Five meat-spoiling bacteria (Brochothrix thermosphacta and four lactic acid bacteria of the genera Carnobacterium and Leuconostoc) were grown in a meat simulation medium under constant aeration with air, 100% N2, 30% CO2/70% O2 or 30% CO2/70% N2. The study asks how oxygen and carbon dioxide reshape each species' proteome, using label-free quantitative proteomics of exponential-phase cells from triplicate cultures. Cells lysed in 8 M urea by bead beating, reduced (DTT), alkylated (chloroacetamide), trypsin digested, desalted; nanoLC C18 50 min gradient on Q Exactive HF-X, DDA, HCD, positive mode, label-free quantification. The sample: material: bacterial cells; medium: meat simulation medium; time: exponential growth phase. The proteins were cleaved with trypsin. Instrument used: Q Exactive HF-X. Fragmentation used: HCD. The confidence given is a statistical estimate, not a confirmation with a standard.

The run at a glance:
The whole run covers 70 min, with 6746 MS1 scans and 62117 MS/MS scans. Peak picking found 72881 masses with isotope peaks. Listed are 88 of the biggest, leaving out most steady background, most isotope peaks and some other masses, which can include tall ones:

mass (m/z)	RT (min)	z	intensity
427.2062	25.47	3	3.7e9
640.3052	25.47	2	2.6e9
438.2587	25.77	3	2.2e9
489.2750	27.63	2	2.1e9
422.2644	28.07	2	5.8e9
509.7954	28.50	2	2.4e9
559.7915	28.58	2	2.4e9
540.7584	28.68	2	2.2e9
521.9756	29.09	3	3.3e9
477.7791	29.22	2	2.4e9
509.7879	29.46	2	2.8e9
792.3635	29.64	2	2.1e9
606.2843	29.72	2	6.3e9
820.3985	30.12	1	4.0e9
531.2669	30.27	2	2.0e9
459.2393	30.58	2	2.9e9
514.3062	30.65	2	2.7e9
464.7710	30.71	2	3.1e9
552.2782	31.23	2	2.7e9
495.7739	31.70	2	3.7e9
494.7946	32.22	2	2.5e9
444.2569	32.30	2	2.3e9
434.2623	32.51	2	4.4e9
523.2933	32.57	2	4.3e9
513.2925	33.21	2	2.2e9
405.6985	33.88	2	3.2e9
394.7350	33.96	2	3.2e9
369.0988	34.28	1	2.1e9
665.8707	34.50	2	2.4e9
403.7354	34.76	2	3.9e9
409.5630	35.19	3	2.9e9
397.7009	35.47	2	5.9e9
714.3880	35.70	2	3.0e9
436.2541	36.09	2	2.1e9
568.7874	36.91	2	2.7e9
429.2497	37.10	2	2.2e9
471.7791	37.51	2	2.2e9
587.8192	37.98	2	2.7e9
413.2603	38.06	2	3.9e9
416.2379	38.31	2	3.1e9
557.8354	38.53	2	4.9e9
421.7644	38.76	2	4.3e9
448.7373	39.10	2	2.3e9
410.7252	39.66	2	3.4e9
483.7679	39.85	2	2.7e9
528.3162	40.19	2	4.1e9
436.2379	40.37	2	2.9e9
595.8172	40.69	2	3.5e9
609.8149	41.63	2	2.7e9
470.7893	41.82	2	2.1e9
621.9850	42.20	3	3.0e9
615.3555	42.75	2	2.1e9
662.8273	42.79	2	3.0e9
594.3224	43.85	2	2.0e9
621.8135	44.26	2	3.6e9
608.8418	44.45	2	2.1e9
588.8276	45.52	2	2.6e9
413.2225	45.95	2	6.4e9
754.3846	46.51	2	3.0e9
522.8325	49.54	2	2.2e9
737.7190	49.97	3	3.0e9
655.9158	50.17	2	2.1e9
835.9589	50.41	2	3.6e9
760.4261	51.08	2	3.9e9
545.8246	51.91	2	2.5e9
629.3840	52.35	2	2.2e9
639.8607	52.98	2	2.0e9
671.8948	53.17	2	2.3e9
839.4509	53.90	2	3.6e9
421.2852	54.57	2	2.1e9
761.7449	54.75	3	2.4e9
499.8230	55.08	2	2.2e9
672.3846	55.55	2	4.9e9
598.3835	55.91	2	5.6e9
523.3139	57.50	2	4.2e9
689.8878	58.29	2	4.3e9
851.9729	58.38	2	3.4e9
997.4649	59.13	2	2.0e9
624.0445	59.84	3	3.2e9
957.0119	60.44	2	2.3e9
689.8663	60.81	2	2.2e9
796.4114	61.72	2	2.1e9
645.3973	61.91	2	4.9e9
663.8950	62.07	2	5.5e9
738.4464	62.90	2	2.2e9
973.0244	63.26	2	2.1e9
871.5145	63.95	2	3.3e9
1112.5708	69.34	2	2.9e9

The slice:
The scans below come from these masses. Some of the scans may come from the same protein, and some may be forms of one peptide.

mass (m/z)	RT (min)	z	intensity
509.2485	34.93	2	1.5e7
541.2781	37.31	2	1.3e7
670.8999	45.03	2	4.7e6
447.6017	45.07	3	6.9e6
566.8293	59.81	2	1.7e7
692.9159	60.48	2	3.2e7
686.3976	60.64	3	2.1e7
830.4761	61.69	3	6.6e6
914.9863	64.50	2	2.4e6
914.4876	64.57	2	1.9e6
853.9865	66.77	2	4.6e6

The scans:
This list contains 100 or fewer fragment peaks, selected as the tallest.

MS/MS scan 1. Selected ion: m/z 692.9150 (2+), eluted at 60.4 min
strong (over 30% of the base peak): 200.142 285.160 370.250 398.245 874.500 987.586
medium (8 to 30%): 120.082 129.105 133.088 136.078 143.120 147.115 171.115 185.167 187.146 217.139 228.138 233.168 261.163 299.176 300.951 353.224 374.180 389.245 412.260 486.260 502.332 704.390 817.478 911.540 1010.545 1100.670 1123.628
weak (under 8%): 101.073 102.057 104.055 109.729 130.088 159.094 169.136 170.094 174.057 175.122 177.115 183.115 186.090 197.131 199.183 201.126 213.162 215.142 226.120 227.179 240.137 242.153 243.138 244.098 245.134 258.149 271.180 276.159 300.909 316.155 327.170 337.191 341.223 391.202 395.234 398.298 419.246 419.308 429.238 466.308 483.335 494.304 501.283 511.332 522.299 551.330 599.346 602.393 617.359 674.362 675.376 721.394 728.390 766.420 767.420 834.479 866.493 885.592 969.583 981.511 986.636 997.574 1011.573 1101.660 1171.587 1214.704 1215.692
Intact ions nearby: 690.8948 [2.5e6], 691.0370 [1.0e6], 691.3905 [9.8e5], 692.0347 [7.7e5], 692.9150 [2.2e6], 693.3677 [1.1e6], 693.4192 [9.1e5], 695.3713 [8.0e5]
Peptide: VANILGISDILEK
Confidence: near certain
Source protein: ABC transporter ATP-binding protein (CKN69_08235, A0A2R7ZZB0)
Labelled peaks:
147.115,y1 +K
276.159,y2 +E
389.245,y3 +L
502.332,y4 +I
617.359,y5 +D
704.390,y6 +S
817.478,y7 +I
874.500,y8 +G
987.586,y9 +L
1100.670,y10 +I
171.115,b2 +VA
285.160,b3 +N
398.245,b4 +I
511.332,b5 +L
129.105,y1-H2O
130.088,y1-NH3
258.149,y2-H2O
599.346,y5-H2O
429.238,y8-NH3 2+
969.583,y9-H2O
494.304,b5-NH3
551.330,b6-NH3
143.120,a2
370.250,a4
483.335,a5
183.115,int. IS-H2O
186.090,int. AN
199.183,int. IL-CO
200.142,int. NI-CO
201.126,int. IS
215.142,int. LE-CO
227.179,int. IL
228.138,int. NI
243.138,int. LE
299.176,int. ANI
316.155,int. ISD
341.223,int. NIL
412.260,int. ANIL
102.057,immonium E

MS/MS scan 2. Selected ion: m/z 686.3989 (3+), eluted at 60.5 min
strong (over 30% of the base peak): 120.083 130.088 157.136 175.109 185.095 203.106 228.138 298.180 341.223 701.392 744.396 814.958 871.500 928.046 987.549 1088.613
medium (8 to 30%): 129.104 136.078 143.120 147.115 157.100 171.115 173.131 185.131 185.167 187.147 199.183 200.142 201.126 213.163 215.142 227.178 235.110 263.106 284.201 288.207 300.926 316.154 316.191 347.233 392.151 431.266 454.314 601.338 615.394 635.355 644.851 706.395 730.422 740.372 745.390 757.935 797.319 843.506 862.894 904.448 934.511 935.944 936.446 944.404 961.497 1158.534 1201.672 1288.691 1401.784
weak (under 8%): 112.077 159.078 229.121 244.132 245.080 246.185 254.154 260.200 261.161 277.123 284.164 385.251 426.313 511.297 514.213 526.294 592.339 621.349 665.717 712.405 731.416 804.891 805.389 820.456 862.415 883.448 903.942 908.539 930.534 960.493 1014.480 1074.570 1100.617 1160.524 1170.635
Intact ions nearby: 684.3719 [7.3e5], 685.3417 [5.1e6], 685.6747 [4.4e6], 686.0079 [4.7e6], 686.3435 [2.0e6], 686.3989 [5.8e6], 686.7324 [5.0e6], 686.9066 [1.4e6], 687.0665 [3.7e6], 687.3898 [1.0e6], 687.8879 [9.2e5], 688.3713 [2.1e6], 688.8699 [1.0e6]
Peptide: TTLLNILSTIDKPTN(deam)GQVK
Confidence: very likely
Source protein: ABC transporter ATP-binding protein (CKN69_08235, A0A2R7ZZB0)
Labelled peaks:
147.115,y1 +K
246.185,y2 +V
431.266,y4 +GQ
744.396,y7 +PTN(deam)
1100.617,y10 +IDK
601.338,y11 2+ +T
1288.691,y12 +S
644.851,y12 2+
1401.784,y13 +L
701.392,y13 2+
757.935,y14 2+ +I
814.958,y15 2+ +N
871.500,y16 2+ +L
928.046,y17 2+ +L
203.106,b2 +TT
316.191,b3 +L
129.104,y1-H2O
130.088,y1-NH3
185.095,b2-H2O
298.180,b3-H2O
526.294,b5-NH3
175.109,a2
341.223,int. LLN

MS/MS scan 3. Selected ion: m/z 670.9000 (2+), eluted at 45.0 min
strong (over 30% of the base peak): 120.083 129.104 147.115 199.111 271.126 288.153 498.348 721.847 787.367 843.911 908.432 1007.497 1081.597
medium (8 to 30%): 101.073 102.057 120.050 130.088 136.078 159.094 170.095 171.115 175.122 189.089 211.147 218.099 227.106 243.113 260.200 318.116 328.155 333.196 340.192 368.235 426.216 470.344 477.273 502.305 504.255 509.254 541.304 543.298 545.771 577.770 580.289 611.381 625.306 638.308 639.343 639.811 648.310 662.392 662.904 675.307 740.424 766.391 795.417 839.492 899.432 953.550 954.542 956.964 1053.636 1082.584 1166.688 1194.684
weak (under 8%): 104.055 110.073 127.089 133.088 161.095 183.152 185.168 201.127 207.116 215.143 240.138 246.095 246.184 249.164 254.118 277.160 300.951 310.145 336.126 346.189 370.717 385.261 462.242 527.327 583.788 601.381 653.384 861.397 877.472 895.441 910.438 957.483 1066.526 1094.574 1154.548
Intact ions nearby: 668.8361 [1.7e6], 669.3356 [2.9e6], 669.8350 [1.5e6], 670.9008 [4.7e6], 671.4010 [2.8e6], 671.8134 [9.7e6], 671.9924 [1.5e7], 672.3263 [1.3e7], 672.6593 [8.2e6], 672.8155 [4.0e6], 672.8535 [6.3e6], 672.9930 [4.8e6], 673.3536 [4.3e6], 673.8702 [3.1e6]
Peptide: MRPILEVNQLK
Confidence: near certain
Source protein: ABC transporter ATP-binding protein (CKN69_08235, A0A2R7ZZB0)
Labelled peaks:
147.115,y1 +K
260.200,y2 +L
502.305,y4 +NQ
601.381,y5 +V
1053.636,y9
527.327,y9 2+
288.153,b2 +MR
611.381,b5 +PIL
740.424,b6 +E
370.717,b6 2+
839.492,b7 +V
477.273,b8 2+ +N
1081.597,b9 +Q
541.304,b9 2+
1194.684,b10 +L
129.104,y1-H2O
130.088,y1-NH3
271.126,b2-NH3
1166.688,a10
662.392,p-NH3 2+
101.073,immonium Q
102.057,immonium E
104.055,immonium M

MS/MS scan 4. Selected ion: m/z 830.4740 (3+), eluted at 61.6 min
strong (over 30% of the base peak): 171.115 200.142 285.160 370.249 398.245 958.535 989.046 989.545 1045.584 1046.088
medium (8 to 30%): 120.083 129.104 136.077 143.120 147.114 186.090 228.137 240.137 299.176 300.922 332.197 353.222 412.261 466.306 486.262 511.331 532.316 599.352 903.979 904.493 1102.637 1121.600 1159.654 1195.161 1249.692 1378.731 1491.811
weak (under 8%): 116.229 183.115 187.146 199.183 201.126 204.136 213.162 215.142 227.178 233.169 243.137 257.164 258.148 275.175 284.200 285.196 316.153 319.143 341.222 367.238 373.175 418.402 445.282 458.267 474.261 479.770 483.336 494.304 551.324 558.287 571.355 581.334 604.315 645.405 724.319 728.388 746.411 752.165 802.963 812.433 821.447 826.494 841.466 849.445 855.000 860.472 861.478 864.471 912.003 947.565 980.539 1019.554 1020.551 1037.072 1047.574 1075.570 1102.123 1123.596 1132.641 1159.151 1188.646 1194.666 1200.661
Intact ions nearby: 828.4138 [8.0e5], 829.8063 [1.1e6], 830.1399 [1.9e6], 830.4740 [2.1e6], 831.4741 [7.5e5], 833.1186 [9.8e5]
Peptide: VANILGISDILEKYPSEISIGQK selected as M+2
Confidence: near certain
Source protein: ABC transporter ATP-binding protein (CKN69_08235, A0A2R7ZZB0)
Labelled peaks:
147.114,y1 +K
275.175,y2 +Q
332.197,y3 +G
445.282,y4 +I
532.316,y5 +S
645.405,y6 +I
861.478,y8 +SE
958.535,y9 +P
479.770,y9 2+
1121.600,y10 +Y
1249.692,y11 +K
1378.731,y12 +E
1491.811,y13 +L
746.411,y13 2+
802.963,y14 2+ +I
860.472,y15 2+ +D
903.979,y16 2+ +S
989.046,y18 2+ +GI
1045.584,y19 2+ +L
1102.123,y20 2+ +I
1159.151,y21 2+ +N
1194.666,y22 2+ +A
171.115,b2 +VA
285.160,b3 +N
398.245,b4 +I
511.331,b5 +L
129.104,y1-H2O
258.148,y2-NH3
980.539,y18-NH3 2+
1037.072,y19-NH3 2+
494.304,b5-NH3
551.324,b6-NH3
143.120,a2
257.164,a3
370.249,a4
483.336,a5
183.115,int. IS-H2O
186.090,int. AN
199.183,int. IL-CO
200.142,int. NI-CO
201.126,int. IS
215.142,int. LE-CO
227.178,int. IL
228.137,int. NI
243.137,int. LE
284.200,int. ILG
299.176,int. ANI
316.153,int. ISD
341.222,int. NIL
373.175,int. GISD
412.261,int. ANIL
136.077,immonium Y
989.545,y18 2+ isotope
1046.088,y19 2+ isotope
1159.654,y21 2+ isotope
1195.161,y22 2+ isotope

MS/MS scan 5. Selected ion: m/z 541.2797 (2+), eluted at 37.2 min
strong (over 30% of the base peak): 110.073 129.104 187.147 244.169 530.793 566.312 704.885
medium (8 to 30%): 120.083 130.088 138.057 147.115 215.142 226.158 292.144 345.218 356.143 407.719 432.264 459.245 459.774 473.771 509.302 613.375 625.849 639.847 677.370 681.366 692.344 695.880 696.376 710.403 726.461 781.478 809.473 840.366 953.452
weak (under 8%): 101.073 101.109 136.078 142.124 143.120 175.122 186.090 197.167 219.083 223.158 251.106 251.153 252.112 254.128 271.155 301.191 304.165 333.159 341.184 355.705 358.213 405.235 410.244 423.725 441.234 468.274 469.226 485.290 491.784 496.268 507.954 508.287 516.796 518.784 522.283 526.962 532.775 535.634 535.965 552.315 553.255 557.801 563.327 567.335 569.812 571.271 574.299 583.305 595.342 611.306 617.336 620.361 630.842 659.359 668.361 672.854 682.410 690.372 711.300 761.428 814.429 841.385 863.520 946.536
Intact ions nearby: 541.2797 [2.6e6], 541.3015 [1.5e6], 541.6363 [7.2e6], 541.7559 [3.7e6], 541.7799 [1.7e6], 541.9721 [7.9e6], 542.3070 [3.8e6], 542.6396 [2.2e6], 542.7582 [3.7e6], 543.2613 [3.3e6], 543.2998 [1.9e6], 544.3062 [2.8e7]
Peptide: unknown

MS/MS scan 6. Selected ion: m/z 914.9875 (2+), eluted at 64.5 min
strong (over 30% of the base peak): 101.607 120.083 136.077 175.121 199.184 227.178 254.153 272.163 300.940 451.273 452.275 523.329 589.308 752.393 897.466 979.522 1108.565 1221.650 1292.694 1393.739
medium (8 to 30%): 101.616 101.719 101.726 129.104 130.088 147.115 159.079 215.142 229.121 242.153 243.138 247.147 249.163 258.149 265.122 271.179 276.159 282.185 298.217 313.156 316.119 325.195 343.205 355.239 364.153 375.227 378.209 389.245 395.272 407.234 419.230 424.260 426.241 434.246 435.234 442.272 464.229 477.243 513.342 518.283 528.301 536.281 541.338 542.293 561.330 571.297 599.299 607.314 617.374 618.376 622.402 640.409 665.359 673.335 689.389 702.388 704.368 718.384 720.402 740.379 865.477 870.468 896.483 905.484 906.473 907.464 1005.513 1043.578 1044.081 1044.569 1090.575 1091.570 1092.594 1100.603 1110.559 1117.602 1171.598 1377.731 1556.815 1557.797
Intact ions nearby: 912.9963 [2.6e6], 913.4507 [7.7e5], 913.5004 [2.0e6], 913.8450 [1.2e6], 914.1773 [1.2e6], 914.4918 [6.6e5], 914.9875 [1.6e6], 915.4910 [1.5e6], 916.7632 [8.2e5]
Peptide: GTLYTALENISFEIEK selected as M+1
Confidence: near certain
Source protein: ABC transporter ATP-binding protein (CKN69_08235, A0A2R7ZZB0)
Labelled peaks:
147.115,y1 +K
276.159,y2 +E
389.245,y3 +I
518.283,y4 +E
665.359,y5 +F
752.393,y6 +S
865.477,y7 +I
979.522,y8 +N
1108.565,y9 +E
1221.650,y10 +L
1292.694,y11 +A
1393.739,y12 +T
1556.815,y13 +Y
159.079,b2 +GT
272.163,b3 +L
435.234,b4 +Y
536.281,b5 +T
607.314,b6 +A
720.402,b7 +L
129.104,y1-H2O
130.088,y1-NH3
258.149,y2-H2O
254.153,b3-H2O
589.308,b6-H2O
702.388,b7-H2O
407.234,a4
905.484,p-H2O 2+
364.153,int. SFE
378.209,int. TLY
477.243,int. ISFE
120.083,immonium F
136.077,immonium Y

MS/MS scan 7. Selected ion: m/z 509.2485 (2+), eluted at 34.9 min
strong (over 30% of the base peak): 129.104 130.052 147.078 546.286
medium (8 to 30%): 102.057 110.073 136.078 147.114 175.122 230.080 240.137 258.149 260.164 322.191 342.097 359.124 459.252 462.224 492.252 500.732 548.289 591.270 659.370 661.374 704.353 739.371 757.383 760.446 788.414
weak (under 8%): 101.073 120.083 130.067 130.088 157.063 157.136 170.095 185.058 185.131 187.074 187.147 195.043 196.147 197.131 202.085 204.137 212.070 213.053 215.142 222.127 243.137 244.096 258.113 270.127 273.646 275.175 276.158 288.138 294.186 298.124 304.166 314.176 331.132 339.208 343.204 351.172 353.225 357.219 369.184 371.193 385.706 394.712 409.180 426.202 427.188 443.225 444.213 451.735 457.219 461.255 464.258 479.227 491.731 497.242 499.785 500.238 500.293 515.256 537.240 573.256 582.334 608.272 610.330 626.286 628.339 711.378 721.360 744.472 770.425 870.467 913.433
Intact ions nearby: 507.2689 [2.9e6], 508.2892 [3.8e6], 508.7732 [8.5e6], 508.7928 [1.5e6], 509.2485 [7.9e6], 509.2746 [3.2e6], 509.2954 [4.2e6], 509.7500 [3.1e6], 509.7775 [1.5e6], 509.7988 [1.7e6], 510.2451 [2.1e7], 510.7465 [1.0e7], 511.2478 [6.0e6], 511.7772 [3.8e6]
Peptide: DNELSHFR
Confidence: near certain
Source protein: ABC transporter ATP-binding protein (CKN69_08235, A0A2R7ZZB0)
Labelled peaks:
175.122,y1 +R
322.191,y2 +F
459.252,y3 +H
546.286,y4 +S
273.646,y4 2+
659.370,y5 +L
788.414,y6 +E
394.712,y6 2+
451.735,y7 2+ +N
230.080,b2 +DN
359.124,b3 +E
385.706,y6-H2O 2+
443.225,y7-NH3 2+
212.070,b2-H2O
213.053,b2-NH3
342.097,b3-NH3
202.085,a2
331.132,a3
500.238,p-H2O 2+
500.732,p-NH3 2+
102.057,immonium E
110.073,immonium H
120.083,immonium F
Further peaks fit a co-eluting peptide: EKGEAIEIQ (2+), giving y1 147.078, b2 258.149, y2 260.164, b4 444.213, b5 515.256, b6 628.339, b7 757.383, b8 870.467

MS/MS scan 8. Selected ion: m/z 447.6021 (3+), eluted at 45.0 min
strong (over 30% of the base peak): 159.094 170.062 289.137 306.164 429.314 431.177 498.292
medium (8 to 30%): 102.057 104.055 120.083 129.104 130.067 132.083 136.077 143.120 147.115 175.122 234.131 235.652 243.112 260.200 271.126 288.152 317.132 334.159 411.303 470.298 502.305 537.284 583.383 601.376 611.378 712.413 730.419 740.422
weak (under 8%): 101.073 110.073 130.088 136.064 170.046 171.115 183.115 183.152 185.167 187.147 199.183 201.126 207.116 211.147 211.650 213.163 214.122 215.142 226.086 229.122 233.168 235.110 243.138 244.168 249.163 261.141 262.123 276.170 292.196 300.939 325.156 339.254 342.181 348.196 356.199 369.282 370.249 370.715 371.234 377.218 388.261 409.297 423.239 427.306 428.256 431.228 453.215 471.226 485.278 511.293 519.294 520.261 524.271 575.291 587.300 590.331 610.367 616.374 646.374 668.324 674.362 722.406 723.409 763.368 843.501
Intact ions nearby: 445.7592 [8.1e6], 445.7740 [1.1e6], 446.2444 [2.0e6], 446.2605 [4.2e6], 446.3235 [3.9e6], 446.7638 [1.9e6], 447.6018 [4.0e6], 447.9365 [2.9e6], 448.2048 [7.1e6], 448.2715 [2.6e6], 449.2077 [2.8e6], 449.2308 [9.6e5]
Same neutral mass as scan 3, at another charge and at about the same time. The peaks in common include that scan's b2, b5, b6, b6 2+, y1, y2, y4 and y5.
Peptide: MRPILEVNQLK
Confidence: near certain
Source protein: ABC transporter ATP-binding protein (CKN69_08235, A0A2R7ZZB0)
Labelled peaks:
147.115,y1 +K
260.200,y2 +L
388.261,y3 +Q
502.305,y4 +N
601.376,y5 +V
730.419,y6 +E
843.501,y7 +L
288.152,b2 +MR
498.292,b4 +PI
611.378,b5 +L
740.422,b6 +E
370.715,b6 2+
129.104,y1-H2O
130.088,y1-NH3
370.249,y3-H2O
371.234,y3-NH3
485.278,y4-NH3
712.413,y6-H2O
271.126,b2-NH3
136.064,b2-NH3 2+
722.406,b6-H2O
470.298,a4
583.383,a5
342.181,int. VNQ
356.199,int. NQL
471.226,int. EVNQ
101.073,immonium Q
102.057,immonium E
104.055,immonium M

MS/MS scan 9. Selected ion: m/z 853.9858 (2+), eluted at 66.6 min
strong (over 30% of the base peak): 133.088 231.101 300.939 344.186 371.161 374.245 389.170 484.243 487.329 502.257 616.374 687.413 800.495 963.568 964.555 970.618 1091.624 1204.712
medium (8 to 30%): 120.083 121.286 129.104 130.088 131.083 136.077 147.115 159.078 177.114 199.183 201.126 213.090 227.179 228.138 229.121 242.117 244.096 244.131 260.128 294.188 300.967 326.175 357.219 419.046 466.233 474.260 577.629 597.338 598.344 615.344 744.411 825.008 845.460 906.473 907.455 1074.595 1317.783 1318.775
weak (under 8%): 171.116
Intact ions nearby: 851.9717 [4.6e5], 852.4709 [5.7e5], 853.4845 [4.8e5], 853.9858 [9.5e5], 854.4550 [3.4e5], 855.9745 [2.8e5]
Peptide: SATELLQYLAEINLK selected as M+1
Confidence: near certain
Source protein: ABC transporter ATP-binding protein (CKN69_08235, A0A2R7ZZB0)
Labelled peaks:
147.115,y1 +K
374.245,y3 +NL
487.329,y4 +I
616.374,y5 +E
687.413,y6 +A
800.495,y7 +L
963.568,y8 +Y
1091.624,y9 +Q
1204.712,y10 +L
159.078,b2 +SA
260.128,b3 +T
389.170,b4 +E
502.257,b5 +L
615.344,b6 +L
906.473,b8 +QY
129.104,y1-H2O
130.088,y1-NH3
357.219,y3-NH3
1074.595,y9-NH3
242.117,b3-H2O
371.161,b4-H2O
484.243,b5-H2O
597.338,b6-H2O
131.083,a2
474.260,a5
199.183,int. LL-CO
213.090,int. TE-H2O
227.179,int. LL
228.138,int. IN
231.101,int. TE
326.175,int. TEL-H2O
344.186,int. TEL
136.077,immonium Y
598.344,b6-H2O isotope

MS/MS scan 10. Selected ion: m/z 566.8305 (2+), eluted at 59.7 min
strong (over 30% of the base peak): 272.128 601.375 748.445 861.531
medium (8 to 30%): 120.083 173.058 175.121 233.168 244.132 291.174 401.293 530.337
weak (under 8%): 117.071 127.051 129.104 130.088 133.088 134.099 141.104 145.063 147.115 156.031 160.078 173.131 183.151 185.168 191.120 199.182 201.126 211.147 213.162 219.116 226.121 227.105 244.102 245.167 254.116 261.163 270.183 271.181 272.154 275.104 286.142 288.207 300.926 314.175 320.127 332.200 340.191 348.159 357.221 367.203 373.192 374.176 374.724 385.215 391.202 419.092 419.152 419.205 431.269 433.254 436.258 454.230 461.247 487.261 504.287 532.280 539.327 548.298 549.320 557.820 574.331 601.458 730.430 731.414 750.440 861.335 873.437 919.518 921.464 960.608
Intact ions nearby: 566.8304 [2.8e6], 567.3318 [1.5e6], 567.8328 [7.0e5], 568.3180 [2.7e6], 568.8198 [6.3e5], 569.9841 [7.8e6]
Peptide: DGVLFAEIIR
Confidence: near certain
Source protein: ABC transporter ATP-binding protein (CKN69_08235, A0A2R7ZZB0)
Labelled peaks:
175.121,y1 +R
288.207,y2 +I
401.293,y3 +I
530.337,y4 +E
601.375,y5 +A
748.445,y6 +F
374.724,y6 2+
861.531,y7 +L
431.269,y7 2+
960.608,y8 +V
173.058,b2 +DG
272.128,b3 +V
385.215,b4 +L
532.280,b5 +F
271.181,y2-NH3
730.430,y6-H2O
731.414,y6-NH3
254.116,b3-H2O
367.203,b4-H2O
145.063,a2
244.132,a3
504.287,a5
557.820,p-H2O 2+
185.168,int. VL-CO
191.120,int. FA-CO
213.162,int. VL
219.116,int. FA
233.168,int. LF-CO
261.163,int. LF
270.183,int. GVL
314.175,int. AEI
332.200,int. LFA
348.159,int. FAE
461.247,int. LFAE
120.083,immonium F

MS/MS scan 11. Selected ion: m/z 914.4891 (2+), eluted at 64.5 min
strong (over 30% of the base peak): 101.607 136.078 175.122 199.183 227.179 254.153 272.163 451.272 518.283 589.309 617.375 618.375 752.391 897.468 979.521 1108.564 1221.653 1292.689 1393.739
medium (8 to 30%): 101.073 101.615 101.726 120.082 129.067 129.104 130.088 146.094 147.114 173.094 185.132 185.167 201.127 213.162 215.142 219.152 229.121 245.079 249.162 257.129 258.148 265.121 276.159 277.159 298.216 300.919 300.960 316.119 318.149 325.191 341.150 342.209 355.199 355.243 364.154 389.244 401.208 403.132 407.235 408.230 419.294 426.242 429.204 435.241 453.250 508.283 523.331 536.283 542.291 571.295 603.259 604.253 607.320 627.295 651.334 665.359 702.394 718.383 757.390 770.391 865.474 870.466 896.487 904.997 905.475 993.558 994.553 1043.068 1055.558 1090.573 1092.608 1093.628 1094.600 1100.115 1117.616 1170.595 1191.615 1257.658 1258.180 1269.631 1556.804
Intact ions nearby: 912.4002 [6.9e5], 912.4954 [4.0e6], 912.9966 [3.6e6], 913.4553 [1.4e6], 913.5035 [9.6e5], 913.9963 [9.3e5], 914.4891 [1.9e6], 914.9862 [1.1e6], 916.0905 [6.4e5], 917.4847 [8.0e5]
Peptide: GTLYTALENISFEIEK
Confidence: near certain
Source protein: ABC transporter ATP-binding protein (CKN69_08235, A0A2R7ZZB0)
Labelled peaks:
147.114,y1 +K
276.159,y2 +E
389.244,y3 +I
518.283,y4 +E
665.359,y5 +F
752.391,y6 +S
865.474,y7 +I
979.521,y8 +N
1108.564,y9 +E
1221.653,y10 +L
1292.689,y11 +A
1393.739,y12 +T
1556.804,y13 +Y
272.163,b3 +GTL
536.283,b5 +YT
607.320,b6 +A
129.104,y1-H2O
130.088,y1-NH3
258.148,y2-H2O
770.391,y13-NH3 2+
254.153,b3-H2O
589.309,b6-H2O
702.394,b7-H2O
508.283,a5
905.475,p-H2O 2+
364.154,int. SFE
120.082,immonium F
136.078,immonium Y

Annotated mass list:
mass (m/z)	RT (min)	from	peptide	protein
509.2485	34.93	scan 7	DNELSHFR	ABC transporter ATP-binding protein (A0A2R7ZZB0)
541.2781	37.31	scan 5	unassigned	-
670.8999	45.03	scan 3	MRPILEVNQLK	ABC transporter ATP-binding protein (A0A2R7ZZB0)
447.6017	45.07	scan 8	MRPILEVNQLK	ABC transporter ATP-binding protein (A0A2R7ZZB0)
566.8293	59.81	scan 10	DGVLFAEIIR	ABC transporter ATP-binding protein (A0A2R7ZZB0)
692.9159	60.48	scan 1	VANILGISDILEK	ABC transporter ATP-binding protein (A0A2R7ZZB0)
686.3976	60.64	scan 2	TTLLNILSTIDKPTN(deam)GQVK	ABC transporter ATP-binding protein (A0A2R7ZZB0)
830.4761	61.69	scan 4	VANILGISDILEKYPSEISIGQK selected as M+2	ABC transporter ATP-binding protein (A0A2R7ZZB0)
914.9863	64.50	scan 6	GTLYTALENISFEIEK selected as M+1	ABC transporter ATP-binding protein (A0A2R7ZZB0)
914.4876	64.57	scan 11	GTLYTALENISFEIEK	ABC transporter ATP-binding protein (A0A2R7ZZB0)
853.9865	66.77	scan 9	SATELLQYLAEINLK selected as M+1	ABC transporter ATP-binding protein (A0A2R7ZZB0)

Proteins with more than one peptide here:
- Scans 1, 2, 3, 4, 6, 7, 8, 9, 10 and 11: 8 peptides of ABC transporter ATP-binding protein (CKN69_08235, A0A2R7ZZB0). These scans cover residues 1-11, 18-33, 48-66, 77-84, 128-150, 179-193 and 219-228 of its 255 residues.